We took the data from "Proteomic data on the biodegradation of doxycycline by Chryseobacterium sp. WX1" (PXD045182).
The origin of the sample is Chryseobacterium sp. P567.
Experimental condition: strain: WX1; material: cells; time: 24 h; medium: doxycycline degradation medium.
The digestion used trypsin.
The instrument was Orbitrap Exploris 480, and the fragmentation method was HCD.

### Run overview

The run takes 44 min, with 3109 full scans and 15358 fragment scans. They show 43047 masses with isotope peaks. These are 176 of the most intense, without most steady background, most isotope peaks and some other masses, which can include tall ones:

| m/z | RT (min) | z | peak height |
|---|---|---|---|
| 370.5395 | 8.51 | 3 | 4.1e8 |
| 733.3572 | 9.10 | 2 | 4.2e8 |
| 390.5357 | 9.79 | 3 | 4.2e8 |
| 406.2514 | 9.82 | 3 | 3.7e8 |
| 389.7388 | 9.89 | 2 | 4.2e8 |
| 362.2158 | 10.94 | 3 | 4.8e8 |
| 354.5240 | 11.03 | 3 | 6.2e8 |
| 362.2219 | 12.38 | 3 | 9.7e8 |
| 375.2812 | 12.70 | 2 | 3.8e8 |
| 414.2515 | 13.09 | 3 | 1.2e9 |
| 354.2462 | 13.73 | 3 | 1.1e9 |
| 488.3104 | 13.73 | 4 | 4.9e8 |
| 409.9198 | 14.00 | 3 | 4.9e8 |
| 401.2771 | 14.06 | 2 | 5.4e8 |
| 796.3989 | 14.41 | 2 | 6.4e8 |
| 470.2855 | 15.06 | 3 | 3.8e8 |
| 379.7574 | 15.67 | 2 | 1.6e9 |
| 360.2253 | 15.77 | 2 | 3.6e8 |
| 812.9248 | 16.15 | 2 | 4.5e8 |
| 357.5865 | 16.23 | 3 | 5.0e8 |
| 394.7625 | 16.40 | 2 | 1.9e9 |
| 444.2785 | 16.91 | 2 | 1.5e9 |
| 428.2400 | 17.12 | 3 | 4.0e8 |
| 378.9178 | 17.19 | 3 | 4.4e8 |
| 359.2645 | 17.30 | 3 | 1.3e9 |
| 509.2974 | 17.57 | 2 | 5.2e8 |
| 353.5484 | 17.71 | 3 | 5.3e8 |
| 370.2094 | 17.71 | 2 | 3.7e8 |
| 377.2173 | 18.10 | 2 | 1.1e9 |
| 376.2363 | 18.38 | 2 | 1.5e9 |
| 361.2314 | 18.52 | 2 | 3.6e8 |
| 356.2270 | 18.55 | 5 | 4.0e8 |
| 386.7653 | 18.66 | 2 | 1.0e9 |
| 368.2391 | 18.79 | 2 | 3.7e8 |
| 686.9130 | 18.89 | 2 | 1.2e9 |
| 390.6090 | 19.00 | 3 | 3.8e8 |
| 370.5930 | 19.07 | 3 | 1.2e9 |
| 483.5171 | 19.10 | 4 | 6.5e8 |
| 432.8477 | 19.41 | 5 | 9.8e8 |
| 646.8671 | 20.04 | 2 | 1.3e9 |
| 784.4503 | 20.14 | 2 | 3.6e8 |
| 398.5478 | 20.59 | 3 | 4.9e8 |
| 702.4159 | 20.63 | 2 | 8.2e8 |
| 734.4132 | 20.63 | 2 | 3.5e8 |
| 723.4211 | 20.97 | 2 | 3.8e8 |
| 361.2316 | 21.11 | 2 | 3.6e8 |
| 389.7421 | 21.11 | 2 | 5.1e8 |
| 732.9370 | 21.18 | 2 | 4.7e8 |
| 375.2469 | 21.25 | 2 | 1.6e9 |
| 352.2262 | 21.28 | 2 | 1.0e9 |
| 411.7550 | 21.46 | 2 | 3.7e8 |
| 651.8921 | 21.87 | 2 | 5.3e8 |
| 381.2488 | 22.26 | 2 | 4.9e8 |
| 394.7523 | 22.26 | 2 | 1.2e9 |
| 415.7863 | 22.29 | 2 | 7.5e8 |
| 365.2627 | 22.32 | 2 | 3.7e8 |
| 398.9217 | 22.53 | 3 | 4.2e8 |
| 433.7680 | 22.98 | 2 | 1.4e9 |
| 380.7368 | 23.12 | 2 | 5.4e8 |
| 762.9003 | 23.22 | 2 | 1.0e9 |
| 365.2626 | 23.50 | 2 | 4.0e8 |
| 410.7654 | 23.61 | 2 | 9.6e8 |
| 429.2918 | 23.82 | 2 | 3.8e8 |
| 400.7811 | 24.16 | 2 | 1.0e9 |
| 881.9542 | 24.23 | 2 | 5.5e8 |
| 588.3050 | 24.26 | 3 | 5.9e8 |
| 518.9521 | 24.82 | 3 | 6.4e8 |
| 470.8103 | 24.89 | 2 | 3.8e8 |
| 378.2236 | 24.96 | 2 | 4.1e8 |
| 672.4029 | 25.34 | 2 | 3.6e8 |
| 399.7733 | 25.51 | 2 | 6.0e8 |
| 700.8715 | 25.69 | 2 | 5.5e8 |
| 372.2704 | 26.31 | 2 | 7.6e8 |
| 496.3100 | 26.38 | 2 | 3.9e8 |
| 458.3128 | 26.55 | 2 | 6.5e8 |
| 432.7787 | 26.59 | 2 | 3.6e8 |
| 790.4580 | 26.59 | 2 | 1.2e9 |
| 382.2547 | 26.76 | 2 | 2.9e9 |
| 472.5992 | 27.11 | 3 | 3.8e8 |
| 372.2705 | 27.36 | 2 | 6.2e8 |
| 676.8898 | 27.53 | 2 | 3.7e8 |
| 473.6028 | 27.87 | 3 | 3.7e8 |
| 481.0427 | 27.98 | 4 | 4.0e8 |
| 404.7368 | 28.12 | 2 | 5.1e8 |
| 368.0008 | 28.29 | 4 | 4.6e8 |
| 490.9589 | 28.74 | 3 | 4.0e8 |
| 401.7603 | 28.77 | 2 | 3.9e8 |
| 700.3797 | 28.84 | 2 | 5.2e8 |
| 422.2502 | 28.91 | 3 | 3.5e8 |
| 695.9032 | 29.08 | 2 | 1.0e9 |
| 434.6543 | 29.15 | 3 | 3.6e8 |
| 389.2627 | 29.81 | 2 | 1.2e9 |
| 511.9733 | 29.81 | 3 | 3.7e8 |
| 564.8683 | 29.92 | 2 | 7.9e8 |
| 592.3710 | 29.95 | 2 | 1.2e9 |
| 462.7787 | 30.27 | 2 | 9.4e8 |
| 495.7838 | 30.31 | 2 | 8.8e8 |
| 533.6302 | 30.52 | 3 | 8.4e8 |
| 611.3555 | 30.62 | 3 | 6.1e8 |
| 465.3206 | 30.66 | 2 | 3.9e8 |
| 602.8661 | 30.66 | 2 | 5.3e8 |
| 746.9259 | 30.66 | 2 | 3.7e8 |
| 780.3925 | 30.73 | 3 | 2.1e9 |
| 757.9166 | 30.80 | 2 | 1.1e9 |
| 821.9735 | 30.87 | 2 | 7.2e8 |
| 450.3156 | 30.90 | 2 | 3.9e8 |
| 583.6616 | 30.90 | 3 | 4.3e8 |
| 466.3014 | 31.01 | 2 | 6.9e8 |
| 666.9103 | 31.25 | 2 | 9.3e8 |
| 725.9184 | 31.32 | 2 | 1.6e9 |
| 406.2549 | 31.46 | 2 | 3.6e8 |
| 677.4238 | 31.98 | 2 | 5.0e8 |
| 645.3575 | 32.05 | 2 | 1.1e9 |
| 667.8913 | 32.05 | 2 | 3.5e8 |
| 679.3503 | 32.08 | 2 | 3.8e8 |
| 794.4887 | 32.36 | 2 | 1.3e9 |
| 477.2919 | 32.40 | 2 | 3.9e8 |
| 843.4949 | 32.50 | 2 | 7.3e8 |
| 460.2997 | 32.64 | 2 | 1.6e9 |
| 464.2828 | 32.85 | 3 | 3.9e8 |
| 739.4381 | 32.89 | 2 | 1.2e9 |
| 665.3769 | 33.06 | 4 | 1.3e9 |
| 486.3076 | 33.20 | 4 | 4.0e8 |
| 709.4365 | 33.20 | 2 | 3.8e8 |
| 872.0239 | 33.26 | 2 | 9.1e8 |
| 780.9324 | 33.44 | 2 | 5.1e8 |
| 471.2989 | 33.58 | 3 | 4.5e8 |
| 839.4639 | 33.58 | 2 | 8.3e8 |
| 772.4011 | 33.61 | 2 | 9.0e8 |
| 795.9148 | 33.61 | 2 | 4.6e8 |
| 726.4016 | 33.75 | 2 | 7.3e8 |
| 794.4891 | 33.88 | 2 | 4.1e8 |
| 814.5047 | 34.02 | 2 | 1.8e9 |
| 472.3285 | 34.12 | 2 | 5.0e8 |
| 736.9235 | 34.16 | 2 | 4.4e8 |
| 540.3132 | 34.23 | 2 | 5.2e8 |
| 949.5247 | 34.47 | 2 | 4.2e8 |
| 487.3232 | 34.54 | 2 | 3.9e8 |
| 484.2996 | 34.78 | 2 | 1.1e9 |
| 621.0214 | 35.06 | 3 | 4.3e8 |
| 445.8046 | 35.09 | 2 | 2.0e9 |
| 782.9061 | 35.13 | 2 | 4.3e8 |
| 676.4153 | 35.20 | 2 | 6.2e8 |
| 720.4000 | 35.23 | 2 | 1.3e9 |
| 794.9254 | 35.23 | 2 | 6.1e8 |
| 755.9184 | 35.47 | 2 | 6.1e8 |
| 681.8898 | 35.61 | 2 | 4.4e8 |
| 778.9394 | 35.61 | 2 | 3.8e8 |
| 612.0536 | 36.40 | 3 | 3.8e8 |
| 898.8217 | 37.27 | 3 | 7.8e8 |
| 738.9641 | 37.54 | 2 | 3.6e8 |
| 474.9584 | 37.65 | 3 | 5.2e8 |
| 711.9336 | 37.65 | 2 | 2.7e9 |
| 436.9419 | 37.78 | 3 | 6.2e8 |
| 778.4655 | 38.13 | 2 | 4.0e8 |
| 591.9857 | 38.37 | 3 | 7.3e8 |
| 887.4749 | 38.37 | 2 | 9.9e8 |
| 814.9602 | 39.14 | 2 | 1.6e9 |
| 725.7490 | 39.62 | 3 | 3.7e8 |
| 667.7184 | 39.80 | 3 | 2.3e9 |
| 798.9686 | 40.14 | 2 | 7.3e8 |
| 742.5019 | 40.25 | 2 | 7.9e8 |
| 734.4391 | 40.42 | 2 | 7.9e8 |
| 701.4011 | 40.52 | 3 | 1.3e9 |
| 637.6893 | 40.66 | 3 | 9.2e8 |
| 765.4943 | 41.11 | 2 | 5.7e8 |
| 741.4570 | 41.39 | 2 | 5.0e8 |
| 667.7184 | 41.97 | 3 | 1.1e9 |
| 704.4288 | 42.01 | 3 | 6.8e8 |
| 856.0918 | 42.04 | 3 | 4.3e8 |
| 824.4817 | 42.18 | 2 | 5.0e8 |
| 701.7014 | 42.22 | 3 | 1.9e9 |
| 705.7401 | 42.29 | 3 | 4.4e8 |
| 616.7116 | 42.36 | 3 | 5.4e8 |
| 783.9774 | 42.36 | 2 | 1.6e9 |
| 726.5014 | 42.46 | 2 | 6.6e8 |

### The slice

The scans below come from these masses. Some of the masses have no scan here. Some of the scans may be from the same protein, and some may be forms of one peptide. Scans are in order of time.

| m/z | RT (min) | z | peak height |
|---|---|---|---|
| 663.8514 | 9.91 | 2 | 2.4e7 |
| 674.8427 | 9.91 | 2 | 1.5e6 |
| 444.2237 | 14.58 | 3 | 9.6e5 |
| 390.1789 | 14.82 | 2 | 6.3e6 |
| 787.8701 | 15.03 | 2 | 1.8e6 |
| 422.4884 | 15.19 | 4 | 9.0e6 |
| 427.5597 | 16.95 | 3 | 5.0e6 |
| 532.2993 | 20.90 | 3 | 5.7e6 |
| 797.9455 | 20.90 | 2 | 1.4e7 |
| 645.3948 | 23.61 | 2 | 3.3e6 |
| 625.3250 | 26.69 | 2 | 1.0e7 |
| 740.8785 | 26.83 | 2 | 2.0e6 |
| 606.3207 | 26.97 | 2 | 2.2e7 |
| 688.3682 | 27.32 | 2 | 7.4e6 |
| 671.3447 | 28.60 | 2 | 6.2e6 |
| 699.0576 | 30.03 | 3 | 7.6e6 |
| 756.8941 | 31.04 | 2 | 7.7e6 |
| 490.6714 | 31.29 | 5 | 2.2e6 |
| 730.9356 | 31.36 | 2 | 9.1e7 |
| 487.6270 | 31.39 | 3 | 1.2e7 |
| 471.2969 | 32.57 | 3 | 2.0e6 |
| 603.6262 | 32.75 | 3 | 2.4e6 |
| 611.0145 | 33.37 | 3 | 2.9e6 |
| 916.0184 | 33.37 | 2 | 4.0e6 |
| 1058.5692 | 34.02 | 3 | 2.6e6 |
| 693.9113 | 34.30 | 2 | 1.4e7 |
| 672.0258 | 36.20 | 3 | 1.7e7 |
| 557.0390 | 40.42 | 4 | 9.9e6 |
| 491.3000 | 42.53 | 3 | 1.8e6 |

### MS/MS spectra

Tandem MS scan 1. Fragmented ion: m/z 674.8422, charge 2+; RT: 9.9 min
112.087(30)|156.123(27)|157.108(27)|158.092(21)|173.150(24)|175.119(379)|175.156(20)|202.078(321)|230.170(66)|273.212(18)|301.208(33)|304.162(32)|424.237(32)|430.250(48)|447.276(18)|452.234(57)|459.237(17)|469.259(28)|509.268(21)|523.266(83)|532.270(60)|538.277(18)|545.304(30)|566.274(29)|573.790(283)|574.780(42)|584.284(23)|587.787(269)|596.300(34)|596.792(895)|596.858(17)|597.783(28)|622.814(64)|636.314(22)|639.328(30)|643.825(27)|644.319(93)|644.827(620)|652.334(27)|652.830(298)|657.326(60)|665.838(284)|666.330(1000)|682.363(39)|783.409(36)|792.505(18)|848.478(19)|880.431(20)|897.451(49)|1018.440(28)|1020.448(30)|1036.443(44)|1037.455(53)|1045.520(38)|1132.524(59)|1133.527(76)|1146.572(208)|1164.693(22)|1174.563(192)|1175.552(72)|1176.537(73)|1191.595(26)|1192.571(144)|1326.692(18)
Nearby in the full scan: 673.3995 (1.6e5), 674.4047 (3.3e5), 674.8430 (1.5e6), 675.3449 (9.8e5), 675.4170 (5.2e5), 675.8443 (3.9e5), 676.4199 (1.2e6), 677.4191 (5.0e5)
Top candidate: [+229.1629]-AENTHLQER with a sodium ion in place of a proton (+21.982 Da) (unlocalised)
Conf.: fairly confident, 90%
Explained peaks:
imm(R-NH3) 112.087
y1-H2O 157.108
y1-NH3 158.092
y1 175.119
intact tag 230.170
a1 273.212
b1 301.208
y2 304.162
a2 424.237
b2 452.234
b6^2 459.237
b7^2 523.266
a3 538.277
y4 545.304
b3 566.274
b8^2 587.787
prec-H2O^2 665.838
prec-NH3^2 666.330
y5 682.363
y6 783.409
y7-NH3 880.431
y7 897.451
b7 1045.520
a8 1146.572
b8 1174.563

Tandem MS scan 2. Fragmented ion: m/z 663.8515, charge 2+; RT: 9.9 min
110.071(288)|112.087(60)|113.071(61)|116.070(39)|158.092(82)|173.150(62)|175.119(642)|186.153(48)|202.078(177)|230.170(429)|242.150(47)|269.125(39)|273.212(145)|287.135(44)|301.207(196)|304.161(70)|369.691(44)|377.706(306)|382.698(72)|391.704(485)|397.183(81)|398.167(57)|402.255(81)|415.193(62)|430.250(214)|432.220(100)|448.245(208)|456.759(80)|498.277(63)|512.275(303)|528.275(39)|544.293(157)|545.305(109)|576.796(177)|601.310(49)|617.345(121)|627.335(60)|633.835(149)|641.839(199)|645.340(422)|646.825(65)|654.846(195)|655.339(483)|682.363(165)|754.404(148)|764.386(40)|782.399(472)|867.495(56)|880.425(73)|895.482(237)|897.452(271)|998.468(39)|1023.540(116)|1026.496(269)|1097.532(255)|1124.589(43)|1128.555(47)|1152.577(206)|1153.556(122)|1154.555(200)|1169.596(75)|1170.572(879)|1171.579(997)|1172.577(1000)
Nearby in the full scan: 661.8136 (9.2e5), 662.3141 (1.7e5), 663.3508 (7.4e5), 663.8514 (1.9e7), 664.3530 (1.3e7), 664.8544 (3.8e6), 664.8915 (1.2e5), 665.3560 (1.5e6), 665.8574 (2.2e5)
Against scan 1, the neutral mass is about 21.98 Da lighter. Shared peaks include scan 1's b1, y1, y2, y4, y5 and y7. Shifted by that mass, divided by the ion's charge: that scan's b2 to 430.250, b3 to 544.293, b6^2 to 448.245, b7 to 1023.540, b7^2 to 512.275.
Top candidate: [+229.1629]-AENTHLQER
Conf.: confident, 99%
Explained peaks:
imm(H) 110.071
imm(R-NH3) 112.087
y1-NH3 158.092
y1 175.119
intact tag 230.170
LQ internal 242.150
a1 273.212
y2-NH3 287.135
b1 301.207
y2 304.161
b5-H2O^2 382.698
b5^2 391.704
a2 402.255
y3-NH3 415.193
b2 430.250
y3 432.220
b6^2 448.245
b7^2 512.275
y4-NH3 528.275
b3 544.293
y4 545.305
b8^2 576.796
a4 617.345
b4-H2O 627.335
b4 645.340
prec-H2O^2 654.846
prec-NH3^2 655.339
y5 682.363
a5 754.404
b5-H2O 764.386
b5 782.399
y7-NH3 880.425
b6 895.482
y7 897.452
b7 1023.540
y8 1026.496
a8 1124.589
b8 1152.577

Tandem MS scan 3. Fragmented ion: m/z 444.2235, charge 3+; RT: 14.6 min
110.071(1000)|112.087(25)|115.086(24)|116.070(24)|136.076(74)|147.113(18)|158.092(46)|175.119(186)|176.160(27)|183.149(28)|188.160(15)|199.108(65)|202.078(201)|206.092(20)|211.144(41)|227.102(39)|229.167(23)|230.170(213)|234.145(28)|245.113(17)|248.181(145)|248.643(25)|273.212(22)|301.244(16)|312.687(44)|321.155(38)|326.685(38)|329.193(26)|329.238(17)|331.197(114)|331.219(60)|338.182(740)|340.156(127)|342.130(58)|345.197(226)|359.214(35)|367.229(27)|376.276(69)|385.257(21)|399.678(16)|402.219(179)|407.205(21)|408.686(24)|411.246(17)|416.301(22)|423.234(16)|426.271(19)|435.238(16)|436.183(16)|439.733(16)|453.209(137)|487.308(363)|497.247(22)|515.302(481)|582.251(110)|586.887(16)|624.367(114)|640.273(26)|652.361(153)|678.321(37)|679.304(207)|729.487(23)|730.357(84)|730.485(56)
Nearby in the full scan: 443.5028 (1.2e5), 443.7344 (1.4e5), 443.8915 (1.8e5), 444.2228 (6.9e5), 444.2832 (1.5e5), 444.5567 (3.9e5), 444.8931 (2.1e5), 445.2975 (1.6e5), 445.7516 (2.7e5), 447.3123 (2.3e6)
Top candidate: [+229.1629]-N[+0.9840]GIHPEN[+0.9840]YR
Conf.: confident, 99%
Explained peaks:
imm(H) 110.071
imm(R-NH3) 112.087
imm(Y) 136.076
y1-NH3 158.092
y1 175.119
PE-CO internal 199.108
PE internal 227.102
intact tag 230.170
y2-NH3 321.155
b4^2 326.685
y2 338.182
y5^2 340.156
PEN[+0.9840] internal 342.130
b1 345.197
y6-H2O^2 399.678
b2 402.219
y6^2 408.686
y3-NH3 436.183
b6^2 439.733
y3 453.209
a3 487.308
b7^2 497.247
b3 515.302
y4 582.251
a4 624.367
b4 652.361
y5 679.304

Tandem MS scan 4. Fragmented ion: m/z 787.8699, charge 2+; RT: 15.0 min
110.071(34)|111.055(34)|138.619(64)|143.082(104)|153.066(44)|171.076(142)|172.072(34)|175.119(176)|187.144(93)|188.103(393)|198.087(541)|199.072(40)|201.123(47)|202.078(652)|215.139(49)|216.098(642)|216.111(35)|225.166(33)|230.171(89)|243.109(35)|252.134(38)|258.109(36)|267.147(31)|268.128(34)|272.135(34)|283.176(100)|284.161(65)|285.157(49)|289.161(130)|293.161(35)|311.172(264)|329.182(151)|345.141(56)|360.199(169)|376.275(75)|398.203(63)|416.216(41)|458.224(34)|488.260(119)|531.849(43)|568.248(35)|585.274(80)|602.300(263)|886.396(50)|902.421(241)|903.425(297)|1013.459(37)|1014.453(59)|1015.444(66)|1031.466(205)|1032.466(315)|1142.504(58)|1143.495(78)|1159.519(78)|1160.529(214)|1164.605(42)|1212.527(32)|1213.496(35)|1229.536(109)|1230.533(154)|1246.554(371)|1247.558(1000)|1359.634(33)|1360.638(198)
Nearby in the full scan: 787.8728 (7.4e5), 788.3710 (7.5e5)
Top candidate: NTISQENWNQANR
Conf.: confident, 99%
Explained peaks:
y1 175.119
TI-CO internal 187.144
a2 188.103
b2-H2O 198.087
b2-NH3 199.072
IS internal 201.123
TI internal 215.139
b2 216.098
NQ internal 243.109
QE internal 258.109
y2-NH3 272.135
y2 289.161
b3-H2O 311.172
b3 329.182
SQE internal 345.141
y3 360.199
b4-H2O 398.203
b4 416.216
ISQE internal 458.224
y4 488.260
y5-NH3 585.274
y5 602.300
y7 902.421
y8-H2O 1013.459
y8 1031.466
y9-NH3 1142.504
y9 1159.519
y10-NH3 1229.536
y10-NH3 iso1 1230.533
y10 1246.554
y11 1359.634

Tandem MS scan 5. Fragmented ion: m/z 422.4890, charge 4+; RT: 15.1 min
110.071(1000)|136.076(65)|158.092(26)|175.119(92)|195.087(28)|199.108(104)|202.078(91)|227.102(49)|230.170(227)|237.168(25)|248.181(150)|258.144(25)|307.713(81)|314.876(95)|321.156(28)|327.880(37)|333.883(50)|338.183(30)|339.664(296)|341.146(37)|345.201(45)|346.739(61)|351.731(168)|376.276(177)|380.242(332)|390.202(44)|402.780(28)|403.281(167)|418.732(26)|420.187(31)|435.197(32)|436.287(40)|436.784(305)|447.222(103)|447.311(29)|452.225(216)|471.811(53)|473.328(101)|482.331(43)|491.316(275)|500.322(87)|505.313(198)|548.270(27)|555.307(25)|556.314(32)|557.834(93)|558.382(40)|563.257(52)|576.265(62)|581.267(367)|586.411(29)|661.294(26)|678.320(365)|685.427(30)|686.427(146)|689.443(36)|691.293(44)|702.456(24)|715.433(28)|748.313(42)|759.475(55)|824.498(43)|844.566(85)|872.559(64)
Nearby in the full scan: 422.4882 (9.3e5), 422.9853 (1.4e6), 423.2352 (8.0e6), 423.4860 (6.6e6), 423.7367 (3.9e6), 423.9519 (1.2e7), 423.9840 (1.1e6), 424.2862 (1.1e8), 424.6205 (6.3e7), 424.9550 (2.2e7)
Top candidate: [+229.1629]-K[+229.1629]N[+0.9840]GIHPENYR
Conf.: confident, 99%
Explained peaks:
imm(H) 110.071
imm(Y) 136.076
y1-NH3 158.092
y1 175.119
PE-CO internal 199.108
PE internal 227.102
intact tag 230.170
y2-NH3 321.156
y2 338.183
y5^2 339.664
PEN internal 341.146
b2^2 351.731
b3^2 380.242
y3-NH3 435.197
b4^2 436.784
y3 452.225
b5^2 505.313
y4-H2O 563.257
y4 581.267
y5-NH3 661.294
y5 678.320
b2-NH3 685.427
b2 702.456
b3 759.475
a4 844.566
b4 872.559

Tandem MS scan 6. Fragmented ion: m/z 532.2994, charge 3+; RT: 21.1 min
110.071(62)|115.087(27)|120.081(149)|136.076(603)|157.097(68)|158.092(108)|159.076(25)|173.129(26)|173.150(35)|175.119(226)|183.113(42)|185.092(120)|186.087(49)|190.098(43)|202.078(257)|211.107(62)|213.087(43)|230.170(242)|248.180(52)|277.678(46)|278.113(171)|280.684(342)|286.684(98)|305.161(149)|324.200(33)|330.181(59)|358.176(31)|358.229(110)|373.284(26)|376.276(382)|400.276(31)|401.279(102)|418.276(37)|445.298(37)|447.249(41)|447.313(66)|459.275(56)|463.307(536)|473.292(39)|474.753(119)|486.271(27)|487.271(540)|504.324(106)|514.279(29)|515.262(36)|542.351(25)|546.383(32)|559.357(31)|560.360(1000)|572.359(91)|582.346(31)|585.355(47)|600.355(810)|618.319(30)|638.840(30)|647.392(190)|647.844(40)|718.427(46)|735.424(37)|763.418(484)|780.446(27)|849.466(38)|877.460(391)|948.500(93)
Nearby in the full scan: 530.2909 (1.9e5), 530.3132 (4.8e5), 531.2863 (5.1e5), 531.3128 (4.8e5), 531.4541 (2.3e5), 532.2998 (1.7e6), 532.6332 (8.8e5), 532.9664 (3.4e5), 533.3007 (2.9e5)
Top candidate: [+229.1629]-QEIYNASPSK[+229.1629]
Conf.: confident, 99%
Explained peaks:
imm(Y) 136.076
SP-CO internal 157.097
NA-CO internal 158.092
AS internal 159.076
SP internal 185.092
NA internal 186.087
intact tag 230.170
YN internal 278.113
y3^2 280.684
y4^2 324.200
b1 358.229
y1 376.276
y2-H2O 445.298
a2 459.275
y2 463.307
b2 487.271
y3-H2O 542.351
y3 560.360
a3 572.359
b3-H2O 582.346
b3 600.355
y4 647.392
y5 718.427
a4 735.424
b4 763.418
a5 849.466
b5 877.460
b6 948.500

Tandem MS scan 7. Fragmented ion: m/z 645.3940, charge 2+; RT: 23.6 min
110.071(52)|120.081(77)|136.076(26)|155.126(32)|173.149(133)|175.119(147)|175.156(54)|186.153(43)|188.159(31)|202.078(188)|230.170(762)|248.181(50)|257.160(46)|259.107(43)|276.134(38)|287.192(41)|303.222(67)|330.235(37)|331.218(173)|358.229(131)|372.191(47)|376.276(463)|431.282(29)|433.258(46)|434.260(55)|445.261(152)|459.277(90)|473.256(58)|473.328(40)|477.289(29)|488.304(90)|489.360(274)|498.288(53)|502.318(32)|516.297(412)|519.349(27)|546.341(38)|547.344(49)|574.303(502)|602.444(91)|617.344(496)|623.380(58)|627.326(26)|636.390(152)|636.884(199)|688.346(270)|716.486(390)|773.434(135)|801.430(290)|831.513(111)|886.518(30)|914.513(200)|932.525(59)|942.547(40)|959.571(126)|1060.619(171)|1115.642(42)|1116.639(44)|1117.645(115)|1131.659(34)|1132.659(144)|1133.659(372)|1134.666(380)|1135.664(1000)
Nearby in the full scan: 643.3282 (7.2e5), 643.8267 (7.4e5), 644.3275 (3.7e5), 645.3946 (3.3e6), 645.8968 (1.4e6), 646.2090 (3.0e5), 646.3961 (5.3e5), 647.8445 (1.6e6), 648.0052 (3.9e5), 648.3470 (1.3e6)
Top candidate: [+229.1629]-TQDNLLK[+229.1629]
Conf.: tentative, 50%
Close rivals: [+229.1629]-TQDNLIK[+229.1629] [tentative, 50%]
Mass alone cannot separate the I and L versions.
Explained peaks, assuming the first:
intact tag 230.170
a1 303.222
b1 331.218
y1 376.276
a2 431.282
b2 459.277
y2 489.360
b3 574.303
y3 602.444
prec-H2O^2 636.390
prec-NH3^2 636.884
b4 688.346
y4 716.486
a5 773.434
b5 801.430
y5 831.513
a6 886.518
b6 914.513
y6-NH3 942.547
y6 959.571

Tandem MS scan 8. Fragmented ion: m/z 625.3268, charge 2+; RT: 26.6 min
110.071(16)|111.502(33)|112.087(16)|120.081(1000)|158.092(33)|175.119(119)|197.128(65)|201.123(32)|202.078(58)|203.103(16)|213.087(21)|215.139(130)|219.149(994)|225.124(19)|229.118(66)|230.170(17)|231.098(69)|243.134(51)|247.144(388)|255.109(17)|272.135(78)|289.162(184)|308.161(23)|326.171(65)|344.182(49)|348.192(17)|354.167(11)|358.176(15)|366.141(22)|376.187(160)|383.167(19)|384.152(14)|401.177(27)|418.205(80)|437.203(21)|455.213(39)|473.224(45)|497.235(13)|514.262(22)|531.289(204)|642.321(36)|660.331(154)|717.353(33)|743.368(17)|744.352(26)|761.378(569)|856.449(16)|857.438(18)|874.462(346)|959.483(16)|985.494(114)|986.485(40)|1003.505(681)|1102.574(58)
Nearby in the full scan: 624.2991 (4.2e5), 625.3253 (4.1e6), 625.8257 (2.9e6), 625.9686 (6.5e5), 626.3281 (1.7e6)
Top candidate: FVEITEIENR
Conf.: confident, 99%
Explained peaks:
imm(R-NH3) 112.087
imm(F) 120.081
y1-NH3 158.092
y1 175.119
IT-H2O internal 197.128
VE-CO internal 201.123
TE-CO internal 203.103
TE-H2O internal 213.087
IT internal 215.139
a2 219.149
EI-H2O internal 225.124
VE internal 229.118
TE internal 231.098
EI internal 243.134
b2 247.144
y2-NH3 272.135
y2 289.162
EIT-H2O internal 326.171
EIT internal 344.182
a3 348.192
b3-H2O 358.176
b3 376.187
y3-NH3 401.177
y3 418.205
EITE internal 473.224
y4-NH3 514.262
y4 531.289
y5-H2O 642.321
y5 660.331
y6-H2O 743.368
y6-NH3 744.352
y6 761.378
y7-H2O 856.449
y7-NH3 857.438
y7 874.462
y8-H2O 985.494
y8-NH3 986.485
y8 1003.505
y9 1102.574

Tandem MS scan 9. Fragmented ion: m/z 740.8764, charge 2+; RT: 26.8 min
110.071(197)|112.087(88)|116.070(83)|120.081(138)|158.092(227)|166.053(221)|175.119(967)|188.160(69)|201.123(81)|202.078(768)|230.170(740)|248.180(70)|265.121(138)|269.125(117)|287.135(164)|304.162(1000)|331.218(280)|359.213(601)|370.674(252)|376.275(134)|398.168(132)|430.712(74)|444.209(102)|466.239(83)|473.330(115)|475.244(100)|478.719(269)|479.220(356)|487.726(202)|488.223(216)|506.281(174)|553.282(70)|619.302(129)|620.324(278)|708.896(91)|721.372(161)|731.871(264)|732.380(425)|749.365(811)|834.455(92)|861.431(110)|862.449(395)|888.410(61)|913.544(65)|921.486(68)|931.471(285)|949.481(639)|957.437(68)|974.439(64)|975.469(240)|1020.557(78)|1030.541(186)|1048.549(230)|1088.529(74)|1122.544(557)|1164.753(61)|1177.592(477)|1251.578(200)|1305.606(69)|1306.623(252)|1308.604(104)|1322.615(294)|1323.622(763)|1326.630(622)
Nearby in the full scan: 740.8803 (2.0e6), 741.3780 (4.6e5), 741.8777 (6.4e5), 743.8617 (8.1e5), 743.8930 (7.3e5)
Top candidate: [+229.1629]-EFNELSVEER
Conf.: confident, 99%
Explained peaks:
imm(R-NH3) 112.087
imm(F) 120.081
y1-NH3 158.092
y1 175.119
LS internal 201.123
intact tag 230.170
y2-NH3 287.135
y2 304.162
a1 331.218
b1 359.213
NELS internal 444.209
b2 506.281
y5 619.302
b3 620.324
a4 721.372
prec-H2O^2 731.871
y6 732.380
b4 749.365
a5 834.455
y7 861.431
b5 862.449
a6 921.486
b6-H2O 931.471
b6 949.481
y8 975.469
a7 1020.557
b7-H2O 1030.541
b7 1048.549
y9 1122.544
b8 1177.592
b9 1306.623

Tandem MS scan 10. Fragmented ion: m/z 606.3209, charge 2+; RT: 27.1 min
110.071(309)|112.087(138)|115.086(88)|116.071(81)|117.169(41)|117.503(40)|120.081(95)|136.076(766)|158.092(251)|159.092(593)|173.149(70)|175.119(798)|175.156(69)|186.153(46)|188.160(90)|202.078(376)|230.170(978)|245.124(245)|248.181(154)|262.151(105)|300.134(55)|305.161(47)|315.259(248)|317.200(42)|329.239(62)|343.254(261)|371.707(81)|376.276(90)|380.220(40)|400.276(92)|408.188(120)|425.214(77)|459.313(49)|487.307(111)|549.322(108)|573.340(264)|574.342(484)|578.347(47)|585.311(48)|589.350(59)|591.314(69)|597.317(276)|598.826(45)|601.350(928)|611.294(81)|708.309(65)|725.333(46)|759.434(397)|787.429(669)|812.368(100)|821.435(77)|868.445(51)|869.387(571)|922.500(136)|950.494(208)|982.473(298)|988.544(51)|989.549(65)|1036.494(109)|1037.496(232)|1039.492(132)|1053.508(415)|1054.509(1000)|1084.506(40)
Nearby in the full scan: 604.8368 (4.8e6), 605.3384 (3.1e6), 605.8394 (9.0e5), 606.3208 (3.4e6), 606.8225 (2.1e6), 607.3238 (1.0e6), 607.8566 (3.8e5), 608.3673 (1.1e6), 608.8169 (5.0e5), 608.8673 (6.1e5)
Top candidate: [+229.1629]-LGSNWYSR
Conf.: confident, 99%
Explained peaks:
imm(R-NH3) 112.087
imm(Y) 136.076
y1-NH3 158.092
imm(W) 159.092
y1 175.119
intact tag 230.170
y2-NH3 245.124
y2 262.151
a1 315.259
b1 343.254
b2 400.276
y3-NH3 408.188
y3 425.214
a3 459.313
b3 487.307
prec-H2O^2 597.317
b4 601.350
y4 611.294
y5-NH3 708.309
y5 725.333
a5 759.434
b5 787.429
y6 812.368
y7 869.387
a6 922.500
b6 950.494

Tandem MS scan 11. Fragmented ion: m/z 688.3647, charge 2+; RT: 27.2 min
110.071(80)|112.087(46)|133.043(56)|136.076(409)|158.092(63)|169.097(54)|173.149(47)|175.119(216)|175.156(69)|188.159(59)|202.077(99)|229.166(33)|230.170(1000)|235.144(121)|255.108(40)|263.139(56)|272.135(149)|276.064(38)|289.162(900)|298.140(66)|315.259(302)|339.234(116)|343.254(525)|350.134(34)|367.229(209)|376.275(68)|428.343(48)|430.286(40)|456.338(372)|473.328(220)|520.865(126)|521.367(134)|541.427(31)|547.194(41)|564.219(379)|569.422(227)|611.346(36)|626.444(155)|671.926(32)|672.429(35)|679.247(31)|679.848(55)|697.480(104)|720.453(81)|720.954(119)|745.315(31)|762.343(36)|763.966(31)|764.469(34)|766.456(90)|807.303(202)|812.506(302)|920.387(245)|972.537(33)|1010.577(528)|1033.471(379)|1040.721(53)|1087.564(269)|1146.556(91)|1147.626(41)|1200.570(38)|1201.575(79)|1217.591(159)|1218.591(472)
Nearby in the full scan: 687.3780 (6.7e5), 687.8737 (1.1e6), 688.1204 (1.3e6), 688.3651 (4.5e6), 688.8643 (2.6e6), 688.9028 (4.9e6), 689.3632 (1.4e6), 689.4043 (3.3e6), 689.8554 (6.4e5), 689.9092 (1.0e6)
Top candidate: [+229.1629]-IILGADC[+57.0215]DNR
Conf.: confident, 99%
Explained peaks:
imm(R-NH3) 112.087
imm(C(cam)) 133.043
y1-NH3 158.092
y1 175.119
intact tag 230.170
y2-NH3 272.135
DC[+57.0215] internal 276.064
y2 289.162
a1 315.259
b1 343.254
a2 428.343
b2 456.338
a3 541.427
y4-NH3 547.194
y4 564.219
b3 569.422
b4 626.444
y5 679.247
prec-NH3^2 679.848
b5 697.480
y7 807.303
b6 812.506
y8 920.387
b7 972.537
y9 1033.471
b8 1087.564

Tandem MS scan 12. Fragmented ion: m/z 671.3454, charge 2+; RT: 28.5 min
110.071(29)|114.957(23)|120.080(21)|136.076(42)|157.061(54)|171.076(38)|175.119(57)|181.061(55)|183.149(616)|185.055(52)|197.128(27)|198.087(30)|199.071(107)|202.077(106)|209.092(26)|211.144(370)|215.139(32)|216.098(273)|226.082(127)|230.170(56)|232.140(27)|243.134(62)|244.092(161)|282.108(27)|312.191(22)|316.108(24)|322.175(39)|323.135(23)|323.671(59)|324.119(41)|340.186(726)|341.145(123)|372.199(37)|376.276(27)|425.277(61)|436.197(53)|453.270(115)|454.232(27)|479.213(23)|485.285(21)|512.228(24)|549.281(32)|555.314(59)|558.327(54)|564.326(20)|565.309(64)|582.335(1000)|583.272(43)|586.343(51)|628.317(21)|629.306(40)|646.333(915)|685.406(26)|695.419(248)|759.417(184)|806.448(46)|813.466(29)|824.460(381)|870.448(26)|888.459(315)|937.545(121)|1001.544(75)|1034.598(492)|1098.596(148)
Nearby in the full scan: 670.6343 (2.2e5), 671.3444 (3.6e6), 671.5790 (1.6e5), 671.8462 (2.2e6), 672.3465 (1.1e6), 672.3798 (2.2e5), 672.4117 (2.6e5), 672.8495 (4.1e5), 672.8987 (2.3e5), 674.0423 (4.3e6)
Top candidate: NEPIEIPIGM[+15.9949]GR
Conf.: confident, 99%
Explained peaks:
y1 175.119
a2 216.098
b2-H2O 226.082
y2 232.140
b2 244.092
EPI-H2O internal 322.175
b3-H2O 323.135
y6^2 323.671
b3-NH3 324.119
EPI internal 340.186
b3 341.145
y4-CH4SO 372.199
y4 436.197
PIEI internal 453.270
b4 454.232
y5-CH4SO 485.285
y5 549.281
y6-CH4SO 582.335
b5 583.272
y6-NH3 629.306
y6 646.333
y7-CH4SO 695.419
y7 759.417
y8-CH4SO 824.460
y8-H2O 870.448
y8 888.459
y9-CH4SO 937.545
y9 1001.544
y10-CH4SO 1034.598
y10 1098.596

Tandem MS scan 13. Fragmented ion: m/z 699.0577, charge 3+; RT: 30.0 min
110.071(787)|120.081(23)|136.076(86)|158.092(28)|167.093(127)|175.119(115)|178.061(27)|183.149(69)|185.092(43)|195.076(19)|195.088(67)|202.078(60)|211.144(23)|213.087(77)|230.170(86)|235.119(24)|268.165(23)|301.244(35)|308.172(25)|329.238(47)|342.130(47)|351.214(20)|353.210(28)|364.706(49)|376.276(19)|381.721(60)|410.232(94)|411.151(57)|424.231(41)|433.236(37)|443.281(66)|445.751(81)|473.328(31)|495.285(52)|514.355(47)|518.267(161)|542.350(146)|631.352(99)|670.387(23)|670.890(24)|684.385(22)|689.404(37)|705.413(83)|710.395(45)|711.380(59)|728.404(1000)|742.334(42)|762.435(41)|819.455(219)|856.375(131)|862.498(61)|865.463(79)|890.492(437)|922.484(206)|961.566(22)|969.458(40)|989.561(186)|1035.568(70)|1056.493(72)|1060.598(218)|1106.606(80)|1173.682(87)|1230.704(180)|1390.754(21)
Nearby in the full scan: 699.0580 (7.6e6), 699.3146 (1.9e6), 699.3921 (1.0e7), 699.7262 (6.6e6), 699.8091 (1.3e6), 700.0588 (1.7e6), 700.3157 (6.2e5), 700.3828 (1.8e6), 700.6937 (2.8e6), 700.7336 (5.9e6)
Top candidate: [+229.1629]-VNVYGGAVALGHPIGASGAR
Conf.: confident, 99%
Explained peaks:
imm(H) 110.071
imm(Y) 136.076
y1-NH3 158.092
GH-CO internal 167.093
y1 175.119
PI-CO internal 183.149
GH internal 195.088
PI internal 211.144
intact tag 230.170
HP internal 235.119
PIG internal 268.165
a1 301.244
LGH internal 308.172
b1 329.238
y8^2 364.706
y9-H2O^2 424.231
y9^2 433.236
b2 443.281
a3 514.355
y6 518.267
b3 542.350
y7 631.352
b12^2 684.385
b4 705.413
y8-H2O 710.395
y8-NH3 711.380
y8 728.404
b5 762.435
b6 819.455
a7 862.498
y9 865.463
b7 890.492
y10 922.484
a8 961.566
b8 989.561
y11 1035.568
b9 1060.598
y12 1106.606
b10 1173.682
b11 1230.704
y16 1390.754

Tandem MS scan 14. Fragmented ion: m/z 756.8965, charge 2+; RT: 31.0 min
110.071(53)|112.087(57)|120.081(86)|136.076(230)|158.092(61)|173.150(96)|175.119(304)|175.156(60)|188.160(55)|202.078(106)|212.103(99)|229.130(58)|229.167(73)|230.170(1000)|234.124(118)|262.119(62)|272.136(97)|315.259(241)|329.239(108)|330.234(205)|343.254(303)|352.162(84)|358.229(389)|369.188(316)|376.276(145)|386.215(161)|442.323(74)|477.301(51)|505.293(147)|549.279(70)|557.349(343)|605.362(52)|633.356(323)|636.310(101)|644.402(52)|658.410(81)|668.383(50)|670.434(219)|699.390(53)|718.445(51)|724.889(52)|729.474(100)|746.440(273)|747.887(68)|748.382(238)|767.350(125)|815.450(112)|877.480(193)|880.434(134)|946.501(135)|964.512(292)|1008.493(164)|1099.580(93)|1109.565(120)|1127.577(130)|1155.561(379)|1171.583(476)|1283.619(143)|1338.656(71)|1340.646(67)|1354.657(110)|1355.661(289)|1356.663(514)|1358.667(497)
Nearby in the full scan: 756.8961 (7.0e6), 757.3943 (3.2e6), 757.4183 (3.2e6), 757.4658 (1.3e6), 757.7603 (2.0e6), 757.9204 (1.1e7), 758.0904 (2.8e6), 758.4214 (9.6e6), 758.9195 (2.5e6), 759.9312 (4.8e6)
Top candidate: [+229.1629]-QFQLMSYPNR
Conf.: confident, 99%
Explained peaks:
imm(R-NH3) 112.087
imm(F) 120.081
imm(Y) 136.076
y1-NH3 158.092
y1 175.119
PN internal 212.103
intact tag 230.170
y2-NH3 272.136
a1 330.234
b1 358.229
y3-NH3 369.188
y3 386.215
a2 477.301
b2 505.293
y4 549.279
a3 605.362
b3 633.356
y5 636.310
a4 718.445
b4 746.440
prec-H2O^2 747.887
prec-NH3^2 748.382
y6 767.350
b5 877.480
y7 880.434
b6-H2O 946.501
b6 964.512
y8 1008.493
a7 1099.580
b7-H2O 1109.565
b7 1127.577
y9 1155.561

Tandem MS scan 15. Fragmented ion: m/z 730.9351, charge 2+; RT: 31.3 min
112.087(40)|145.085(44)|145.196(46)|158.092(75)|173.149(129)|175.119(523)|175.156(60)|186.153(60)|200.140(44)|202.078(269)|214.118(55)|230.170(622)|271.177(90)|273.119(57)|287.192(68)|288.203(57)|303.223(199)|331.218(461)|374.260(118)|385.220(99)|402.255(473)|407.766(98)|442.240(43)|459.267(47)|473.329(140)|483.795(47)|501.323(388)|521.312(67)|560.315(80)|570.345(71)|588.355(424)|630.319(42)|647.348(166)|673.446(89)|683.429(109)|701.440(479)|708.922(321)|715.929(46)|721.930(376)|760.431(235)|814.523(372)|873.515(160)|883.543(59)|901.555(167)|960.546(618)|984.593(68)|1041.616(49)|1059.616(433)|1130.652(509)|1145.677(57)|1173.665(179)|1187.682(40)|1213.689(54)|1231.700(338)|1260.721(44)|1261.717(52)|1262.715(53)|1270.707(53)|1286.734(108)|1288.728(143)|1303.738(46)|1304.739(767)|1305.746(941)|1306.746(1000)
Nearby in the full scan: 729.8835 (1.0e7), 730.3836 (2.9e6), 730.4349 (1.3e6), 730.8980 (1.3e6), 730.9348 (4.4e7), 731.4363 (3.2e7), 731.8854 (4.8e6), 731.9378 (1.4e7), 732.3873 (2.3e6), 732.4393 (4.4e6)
Top candidate: [+229.1629]-TAVSILSTGNIR
Conf.: confident, 99%
Explained peaks:
imm(R-NH3) 112.087
y1-NH3 158.092
y1 175.119
intact tag 230.170
y2-NH3 271.177
TGN internal 273.119
y2 288.203
a1 303.223
b1 331.218
a2 374.260
y3-NH3 385.220
b2 402.255
y4-NH3 442.240
y4 459.267
a3 473.329
b3 501.323
y5 560.315
b4-H2O 570.345
b4 588.355
y6-NH3 630.319
y6 647.348
a5 673.446
b5-H2O 683.429
b5 701.440
prec-H2O^2 721.930
y7 760.431
b6 814.523
y8 873.515
b7-H2O 883.543
b7 901.555
y9 960.546
b8-H2O 984.593
b9-H2O 1041.616
b9 1059.616
y11 1130.652
a10 1145.677
b10 1173.665

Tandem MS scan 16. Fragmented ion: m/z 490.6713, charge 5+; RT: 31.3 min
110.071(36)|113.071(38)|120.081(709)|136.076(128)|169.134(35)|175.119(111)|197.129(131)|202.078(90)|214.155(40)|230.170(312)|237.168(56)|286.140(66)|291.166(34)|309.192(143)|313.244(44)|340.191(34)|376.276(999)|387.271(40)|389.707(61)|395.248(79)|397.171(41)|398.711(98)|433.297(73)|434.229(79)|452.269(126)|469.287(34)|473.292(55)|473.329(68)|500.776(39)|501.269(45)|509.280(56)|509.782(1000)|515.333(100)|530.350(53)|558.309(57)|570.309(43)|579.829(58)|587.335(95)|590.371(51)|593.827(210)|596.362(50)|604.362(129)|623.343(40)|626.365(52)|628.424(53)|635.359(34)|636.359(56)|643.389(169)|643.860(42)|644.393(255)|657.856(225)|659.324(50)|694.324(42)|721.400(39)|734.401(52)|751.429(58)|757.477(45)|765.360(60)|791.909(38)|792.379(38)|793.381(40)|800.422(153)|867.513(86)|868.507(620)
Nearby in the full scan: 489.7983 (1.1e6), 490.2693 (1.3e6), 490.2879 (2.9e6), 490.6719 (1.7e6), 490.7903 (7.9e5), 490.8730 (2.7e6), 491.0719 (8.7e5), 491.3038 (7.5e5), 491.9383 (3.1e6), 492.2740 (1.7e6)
Top candidate: [+229.1629]-SDK[+229.1629]NDPAQIGDVFNNK[+229.1629]
Conf.: confident, 99%
Explained peaks:
imm(F) 120.081
intact tag 230.170
IGD internal 286.140
y1 376.276
b3^2 395.248
b4^2 452.269
y2-NH3 473.292
b5-H2O^2 500.776
b5-NH3^2 501.269
b5^2 509.782
b6^2 558.309
y3-NH3 587.335
b7^2 593.827
y3 604.362
y9-H2O^2 623.343
b8^2 657.856
y4-NH3 734.401
y4 751.429
b11-NH3^2 791.909
b11^2 800.422

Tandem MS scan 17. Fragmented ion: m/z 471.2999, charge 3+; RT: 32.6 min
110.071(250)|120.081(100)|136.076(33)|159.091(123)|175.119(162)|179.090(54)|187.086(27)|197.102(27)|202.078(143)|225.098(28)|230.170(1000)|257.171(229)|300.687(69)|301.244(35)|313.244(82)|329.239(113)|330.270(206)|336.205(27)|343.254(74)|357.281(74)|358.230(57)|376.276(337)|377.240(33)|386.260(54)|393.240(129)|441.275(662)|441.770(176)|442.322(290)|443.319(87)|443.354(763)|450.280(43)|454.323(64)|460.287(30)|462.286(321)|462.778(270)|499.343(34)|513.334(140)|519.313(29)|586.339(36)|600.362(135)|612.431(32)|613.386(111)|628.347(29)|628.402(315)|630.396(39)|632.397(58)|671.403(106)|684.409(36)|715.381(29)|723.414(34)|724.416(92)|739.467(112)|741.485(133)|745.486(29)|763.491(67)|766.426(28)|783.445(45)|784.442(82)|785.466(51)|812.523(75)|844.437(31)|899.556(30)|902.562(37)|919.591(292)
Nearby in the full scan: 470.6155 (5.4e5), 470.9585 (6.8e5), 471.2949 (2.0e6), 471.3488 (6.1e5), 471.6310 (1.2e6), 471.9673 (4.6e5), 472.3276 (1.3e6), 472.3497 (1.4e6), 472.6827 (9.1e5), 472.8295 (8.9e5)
Top candidate: [+229.1629]-VIWLASHK[+229.1629]
Conf.: confident, 99%
Explained peaks:
imm(H) 110.071
imm(W) 159.091
intact tag 230.170
y2^2 257.171
y3^2 300.687
a1 301.244
b1 329.239
y4^2 336.205
y1 376.276
b2 442.322
y2 513.334
y3 600.362
b3 628.402
y4 671.403
b4 741.485
b5 812.523
b6 899.556

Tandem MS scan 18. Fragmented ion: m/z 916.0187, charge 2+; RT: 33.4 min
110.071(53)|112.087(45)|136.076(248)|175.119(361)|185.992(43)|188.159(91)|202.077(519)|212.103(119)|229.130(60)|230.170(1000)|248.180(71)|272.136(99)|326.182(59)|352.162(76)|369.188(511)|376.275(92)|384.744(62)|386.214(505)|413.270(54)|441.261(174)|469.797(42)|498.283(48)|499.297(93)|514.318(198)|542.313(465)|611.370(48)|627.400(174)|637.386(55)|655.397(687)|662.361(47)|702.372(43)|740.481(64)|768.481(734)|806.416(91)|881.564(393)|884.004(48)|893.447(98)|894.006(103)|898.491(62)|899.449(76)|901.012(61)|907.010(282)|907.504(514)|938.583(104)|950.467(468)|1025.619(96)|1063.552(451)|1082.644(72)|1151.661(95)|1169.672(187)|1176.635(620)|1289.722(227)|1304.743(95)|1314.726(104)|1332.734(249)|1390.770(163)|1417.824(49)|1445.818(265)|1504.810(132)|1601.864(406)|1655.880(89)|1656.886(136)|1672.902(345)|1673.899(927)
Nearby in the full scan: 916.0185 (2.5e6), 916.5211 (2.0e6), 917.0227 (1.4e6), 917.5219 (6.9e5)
Top candidate: [+229.1629]-PNTIIIGSGSYIPNR
Conf.: confident, 99%
Explained peaks:
imm(R-NH3) 112.087
imm(Y) 136.076
y1 175.119
PN internal 212.103
intact tag 230.170
y2-NH3 272.136
y3-NH3 369.188
y3 386.214
a2 413.270
b2 441.261
y4 499.297
a3 514.318
b3 542.313
a4 627.400
b4-H2O 637.386
b4 655.397
y5 662.361
a5 740.481
b5 768.481
y7 806.416
b6 881.564
y8 893.447
prec-H2O^2 907.010
prec-NH3^2 907.504
b7 938.583
y9 950.467
b8 1025.619
y10 1063.552
b9 1082.644
b10-H2O 1151.661
b10 1169.672
y11 1176.635
y12 1289.722
a11 1304.743
b11-H2O 1314.726
b11 1332.734
y13 1390.770
a12 1417.824
b12 1445.818
y14 1504.810

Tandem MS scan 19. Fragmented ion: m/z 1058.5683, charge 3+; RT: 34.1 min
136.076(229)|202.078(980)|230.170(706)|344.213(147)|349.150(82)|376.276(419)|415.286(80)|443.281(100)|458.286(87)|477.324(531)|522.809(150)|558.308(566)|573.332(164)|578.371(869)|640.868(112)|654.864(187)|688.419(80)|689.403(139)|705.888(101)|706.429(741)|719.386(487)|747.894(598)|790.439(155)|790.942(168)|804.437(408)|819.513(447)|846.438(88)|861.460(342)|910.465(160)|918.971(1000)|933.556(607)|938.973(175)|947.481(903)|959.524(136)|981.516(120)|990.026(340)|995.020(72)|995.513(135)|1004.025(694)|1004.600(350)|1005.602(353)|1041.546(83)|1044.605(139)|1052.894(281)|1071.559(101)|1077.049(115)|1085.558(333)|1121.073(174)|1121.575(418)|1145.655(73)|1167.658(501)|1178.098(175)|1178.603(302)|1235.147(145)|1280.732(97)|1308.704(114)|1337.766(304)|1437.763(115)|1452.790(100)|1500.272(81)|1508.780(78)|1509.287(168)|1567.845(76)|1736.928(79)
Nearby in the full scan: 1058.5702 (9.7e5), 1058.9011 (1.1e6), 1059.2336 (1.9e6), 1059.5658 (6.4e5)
Top candidate: [+229.1629]-NVDK[+229.1629]ETYEGLNDGLYANLQTTK[+229.1629]
Conf.: confident, 99%
Explained peaks:
imm(Y) 136.076
intact tag 230.170
b1 344.213
YAN internal 349.150
y1 376.276
a2 415.286
b2 443.281
b4^2 458.286
y2 477.324
b5^2 522.809
b3 558.308
b6^2 573.332
y3 578.371
y9^2 640.868
b7^2 654.864
y4-H2O 688.419
y4-NH3 689.403
y4 706.429
b8^2 719.386
b9^2 747.894
b10^2 804.437
y5 819.513
b11^2 861.460
b12-NH3^2 910.465
b12^2 918.971
y6 933.556
b13-NH3^2 938.973
b13^2 947.481
b14-H2O^2 995.020
b14-NH3^2 995.513
b14^2 1004.025
y7 1004.600
y7 iso1 1005.602
b5 1044.605
prec-NH3^3 1052.894
b15-NH3^2 1077.049
b15^2 1085.558
b16^2 1121.073
b16^2 iso1 1121.575
b6 1145.655
y8 1167.658
b17^2 1178.098
b17^2 iso1 1178.603
y9 1280.732
y10 1337.766
b8 1437.763
y11 1452.790
y14 1736.928

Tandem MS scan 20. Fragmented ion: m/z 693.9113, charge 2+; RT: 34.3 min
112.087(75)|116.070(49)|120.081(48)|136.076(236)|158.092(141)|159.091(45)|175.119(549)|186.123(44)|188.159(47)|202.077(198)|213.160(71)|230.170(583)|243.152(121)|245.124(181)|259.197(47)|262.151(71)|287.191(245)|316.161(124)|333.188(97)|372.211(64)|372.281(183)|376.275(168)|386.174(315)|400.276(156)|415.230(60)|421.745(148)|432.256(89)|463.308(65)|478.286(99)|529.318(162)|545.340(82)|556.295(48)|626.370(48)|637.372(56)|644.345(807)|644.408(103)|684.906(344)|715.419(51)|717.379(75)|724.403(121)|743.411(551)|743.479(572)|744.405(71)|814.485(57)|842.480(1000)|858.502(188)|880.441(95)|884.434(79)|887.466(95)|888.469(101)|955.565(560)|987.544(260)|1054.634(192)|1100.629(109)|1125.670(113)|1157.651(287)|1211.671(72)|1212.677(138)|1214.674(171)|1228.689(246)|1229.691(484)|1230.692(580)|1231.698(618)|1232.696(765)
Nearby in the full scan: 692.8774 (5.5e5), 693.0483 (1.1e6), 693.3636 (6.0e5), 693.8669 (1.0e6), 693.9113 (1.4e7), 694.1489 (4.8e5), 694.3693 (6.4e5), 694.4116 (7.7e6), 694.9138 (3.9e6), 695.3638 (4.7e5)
Top candidate: [+229.1629]-GIEDVVIVASR
Conf.: confident, 99%
Explained peaks:
imm(R-NH3) 112.087
y1-NH3 158.092
y1 175.119
VI internal 213.160
intact tag 230.170
y2-NH3 245.124
a1 259.197
y2 262.151
b1 287.191
y3-NH3 316.161
y3 333.188
a2 372.281
b2 400.276
y4-NH3 415.230
y4 432.256
b3 529.318
y5 545.340
b4 644.345
y6 644.408
prec-H2O^2 684.906
a5 715.419
b5 743.411
y7 743.479
a6 814.485
b6 842.480
y8 858.502
b7 955.565
y9 987.544
b8 1054.634
y10 1100.629
b9 1125.670

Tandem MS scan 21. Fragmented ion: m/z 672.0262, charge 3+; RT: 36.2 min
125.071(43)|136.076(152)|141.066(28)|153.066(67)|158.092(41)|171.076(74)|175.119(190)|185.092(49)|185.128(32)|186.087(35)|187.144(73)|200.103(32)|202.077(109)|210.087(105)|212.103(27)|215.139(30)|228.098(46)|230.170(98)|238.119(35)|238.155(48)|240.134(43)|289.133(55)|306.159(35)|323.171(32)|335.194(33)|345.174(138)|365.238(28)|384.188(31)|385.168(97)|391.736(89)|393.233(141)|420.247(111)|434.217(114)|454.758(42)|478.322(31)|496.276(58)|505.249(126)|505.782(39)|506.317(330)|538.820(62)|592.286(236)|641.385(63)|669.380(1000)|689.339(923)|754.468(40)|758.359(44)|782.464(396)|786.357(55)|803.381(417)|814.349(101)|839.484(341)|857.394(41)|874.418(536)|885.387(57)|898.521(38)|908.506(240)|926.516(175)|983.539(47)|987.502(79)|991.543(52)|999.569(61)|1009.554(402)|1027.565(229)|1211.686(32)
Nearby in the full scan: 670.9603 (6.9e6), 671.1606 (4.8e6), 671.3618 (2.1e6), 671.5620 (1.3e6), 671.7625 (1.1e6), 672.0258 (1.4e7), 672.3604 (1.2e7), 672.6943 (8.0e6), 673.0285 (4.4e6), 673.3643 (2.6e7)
Top candidate: [+229.1629]-YLYIGSTIANPSAGAMR
Conf.: confident, 99%
Explained peaks:
imm(Y) 136.076
y1-NH3 158.092
y1 175.119
PS internal 185.092
IA internal 185.128
AN internal 186.087
TI-CO internal 187.144
AGA internal 200.103
NP internal 212.103
TI internal 215.139
intact tag 230.170
y2-NH3 289.133
y2 306.159
y7^2 345.174
a1 365.238
PSAGA internal 384.188
b1 393.233
y4 434.217
a2 478.322
b2 506.317
y6 592.286
a3 641.385
b3 669.380
y7 689.339
a4 754.468
b4 782.464
y8-NH3 786.357
y8 803.381
b5 839.484
y9-NH3 857.394
y9 874.418
a6 898.521
b6-H2O 908.506
b6 926.516
y10 987.502
a7 999.569
b7-H2O 1009.554
b7 1027.565
b9 1211.686

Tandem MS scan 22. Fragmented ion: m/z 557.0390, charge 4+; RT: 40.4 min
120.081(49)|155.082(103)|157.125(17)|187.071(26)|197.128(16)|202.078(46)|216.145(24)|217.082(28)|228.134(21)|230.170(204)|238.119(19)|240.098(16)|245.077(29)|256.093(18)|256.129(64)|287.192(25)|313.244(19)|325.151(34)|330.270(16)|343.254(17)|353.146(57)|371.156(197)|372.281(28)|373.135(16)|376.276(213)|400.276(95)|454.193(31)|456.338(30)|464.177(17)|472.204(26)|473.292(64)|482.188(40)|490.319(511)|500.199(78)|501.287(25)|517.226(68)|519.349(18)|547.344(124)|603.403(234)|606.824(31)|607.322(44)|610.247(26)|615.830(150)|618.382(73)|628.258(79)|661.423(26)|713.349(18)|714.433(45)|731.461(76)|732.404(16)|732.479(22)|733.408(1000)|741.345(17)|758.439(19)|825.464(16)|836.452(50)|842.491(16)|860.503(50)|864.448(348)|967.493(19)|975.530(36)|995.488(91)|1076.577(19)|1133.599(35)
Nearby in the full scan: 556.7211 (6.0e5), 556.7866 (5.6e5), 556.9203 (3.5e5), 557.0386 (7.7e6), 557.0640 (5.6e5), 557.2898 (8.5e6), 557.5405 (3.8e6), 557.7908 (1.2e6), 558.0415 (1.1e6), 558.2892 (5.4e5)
Top candidate: [+229.1629]-GLFADMMPGTDEQLNK[+229.1629]
Conf.: confident, 99%
Explained peaks:
imm(F) 120.081
PG internal 155.082
AD internal 187.071
TD internal 217.082
LN internal 228.134
intact tag 230.170
PGT-H2O internal 238.119
DE internal 245.077
PGT internal 256.129
b1 287.192
PGTD internal 371.156
a2 372.281
DEQ internal 373.135
y1 376.276
b2 400.276
y2-NH3 473.292
y2 490.319
PGTDE internal 500.199
a3 519.349
b3 547.344
y3 603.403
y9-H2O^2 606.824
y9-NH3^2 607.322
y9^2 615.830
b4 618.382
PGTDEQ internal 628.258
y4-NH3 714.433
y4 731.461
b5 733.408
a6 836.452
y5-H2O 842.491
y5 860.503
b6 864.448
a7 967.493
y6 975.530
b7 995.488
y7 1076.577
y8 1133.599

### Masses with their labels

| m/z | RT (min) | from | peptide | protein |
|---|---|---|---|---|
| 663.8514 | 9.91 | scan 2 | [+229.1629]-AENTHLQER | IucA/IucC family siderophore biosynthesis protein (A0A411DMM2) |
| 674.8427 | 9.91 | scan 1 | [+229.1629]-AENTHLQER with a sodium ion in place of a proton (+21.982 Da) (unlocalised) | IucA/IucC family siderophore biosynthesis protein (A0A411DMM2) |
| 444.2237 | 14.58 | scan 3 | [+229.1629]-N[+0.9840]GIHPEN[+0.9840]YR | rpmE2 |
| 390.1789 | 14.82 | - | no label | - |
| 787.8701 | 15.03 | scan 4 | NTISQENWNQANR | IucA/IucC family siderophore biosynthesis protein (A0A411DMM2) |
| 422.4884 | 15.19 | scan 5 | [+229.1629]-K[+229.1629]N[+0.9840]GIHPENYR | rpmE2 |
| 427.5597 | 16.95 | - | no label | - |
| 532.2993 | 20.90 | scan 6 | [+229.1629]-QEIYNASPSK[+229.1629] | TonB-dependent receptor (A0A411DM63) |
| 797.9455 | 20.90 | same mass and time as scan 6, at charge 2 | [+229.1629]-QEIYNASPSK[+229.1629] | TonB-dependent receptor (A0A411DM63) |
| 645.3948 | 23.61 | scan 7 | [+229.1629]-TQDNLLK[+229.1629] (I or L uncertain) | Lipocalin-like domain-containing protein (A0A411DIG0) |
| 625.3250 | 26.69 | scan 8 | FVEITEIENR | 3-oxoacyl-ACP synthase (A0A0N1KTC6) |
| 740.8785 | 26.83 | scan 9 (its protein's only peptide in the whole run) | [+229.1629]-EFNELSVEER | Exopolyphosphatase (A0A411DJF8) (rests on one peptide) |
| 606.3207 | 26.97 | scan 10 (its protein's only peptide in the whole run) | [+229.1629]-LGSNWYSR | Flavin reductase family protein (A0A411DQ53) (rests on one peptide) |
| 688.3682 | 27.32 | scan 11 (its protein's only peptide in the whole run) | [+229.1629]-IILGADC[+57.0215]DNR | hisA (rests on one peptide) |
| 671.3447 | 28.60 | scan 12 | NEPIEIPIGM[+15.9949]GR | peptidylprolyl isomerase (A0AAD1DY86) |
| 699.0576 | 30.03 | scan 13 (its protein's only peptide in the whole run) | [+229.1629]-VNVYGGAVALGHPIGASGAR | acetyl-CoA C-acetyltransferase (A0A411DTL6) (rests on one peptide) |
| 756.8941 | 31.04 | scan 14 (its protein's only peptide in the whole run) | [+229.1629]-QFQLMSYPNR | S9 family peptidase (A0AAD0YT39) (rests on one peptide) |
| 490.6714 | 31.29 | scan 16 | [+229.1629]-SDK[+229.1629]NDPAQIGDVFNNK[+229.1629] | Lipocalin-like domain-containing protein (A0A411DIG0) |
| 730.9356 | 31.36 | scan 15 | [+229.1629]-TAVSILSTGNIR | IucA/IucC family siderophore biosynthesis protein (A0A411DMM2) |
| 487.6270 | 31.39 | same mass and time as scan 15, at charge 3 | [+229.1629]-TAVSILSTGNIR | IucA/IucC family siderophore biosynthesis protein (A0A411DMM2) |
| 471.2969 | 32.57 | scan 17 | [+229.1629]-VIWLASHK[+229.1629] | IucA/IucC family siderophore biosynthesis protein (A0A411DMM2) |
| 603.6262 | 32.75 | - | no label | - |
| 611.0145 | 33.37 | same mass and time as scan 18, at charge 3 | [+229.1629]-PNTIIIGSGSYIPNR | 3-oxoacyl-ACP synthase (A0A0N1KTC6) |
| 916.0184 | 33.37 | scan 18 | [+229.1629]-PNTIIIGSGSYIPNR | 3-oxoacyl-ACP synthase (A0A0N1KTC6) |
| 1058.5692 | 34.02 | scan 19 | [+229.1629]-NVDK[+229.1629]ETYEGLNDGLYANLQTTK[+229.1629] | peptidylprolyl isomerase (A0AAD1DY86) |
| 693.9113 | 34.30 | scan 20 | [+229.1629]-GIEDVVIVASR | TonB-dependent receptor (A0A411DM63) |
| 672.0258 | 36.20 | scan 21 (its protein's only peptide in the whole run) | [+229.1629]-YLYIGSTIANPSAGAMR | T9SS type A sorting domain-containing protein (A0A411DP44) (rests on one peptide) |
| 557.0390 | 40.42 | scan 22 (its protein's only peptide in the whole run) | [+229.1629]-GLFADMMPGTDEQLNK[+229.1629] | tyrS (rests on one peptide) |
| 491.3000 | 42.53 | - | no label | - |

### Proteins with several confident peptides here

- Scans 1, 2, 4, 15 and 17: 4 peptides of IucA/IucC family siderophore biosynthesis protein (EU348_10535, A0A411DMM2, Chryseobacterium indologenes). These scans cover residues 7-19, 185-192, 294-305 and 538-546 of its 603 residues.
- Scans 3 and 5: 2 peptides of Large ribosomal subunit protein bL31B (rpmE2, A0A1Z3W578, Chryseobacterium indologenes). These scans cover residues 2-11 of its 83 residues.
- Scans 6 and 20: 2 peptides of TonB-dependent receptor (EU348_09340, A0A411DM63, Chryseobacterium indologenes). These scans cover residues 29-39 and 626-635 of its 736 residues.
- Scans 7 and 16: 2 peptides of Lipocalin-like domain-containing protein (EU348_02635, A0A411DIG0, Chryseobacterium indologenes). These scans cover residues 93-108 and 112-118 of its 136 residues.
- Scans 8 and 18: 2 peptides of 3-oxoacyl-ACP synthase (AOB46_05345, A0A0N1KTC6, Chryseobacterium indologenes). These scans cover residues 2-16 and 47-56 of its 355 residues.
- Scans 12 and 19: 2 peptides of peptidylprolyl isomerase (EG352_01570, A0AAD1DY86, Chryseobacterium indologenes). These scans cover residues 11-32 and 290-301 of its 354 residues.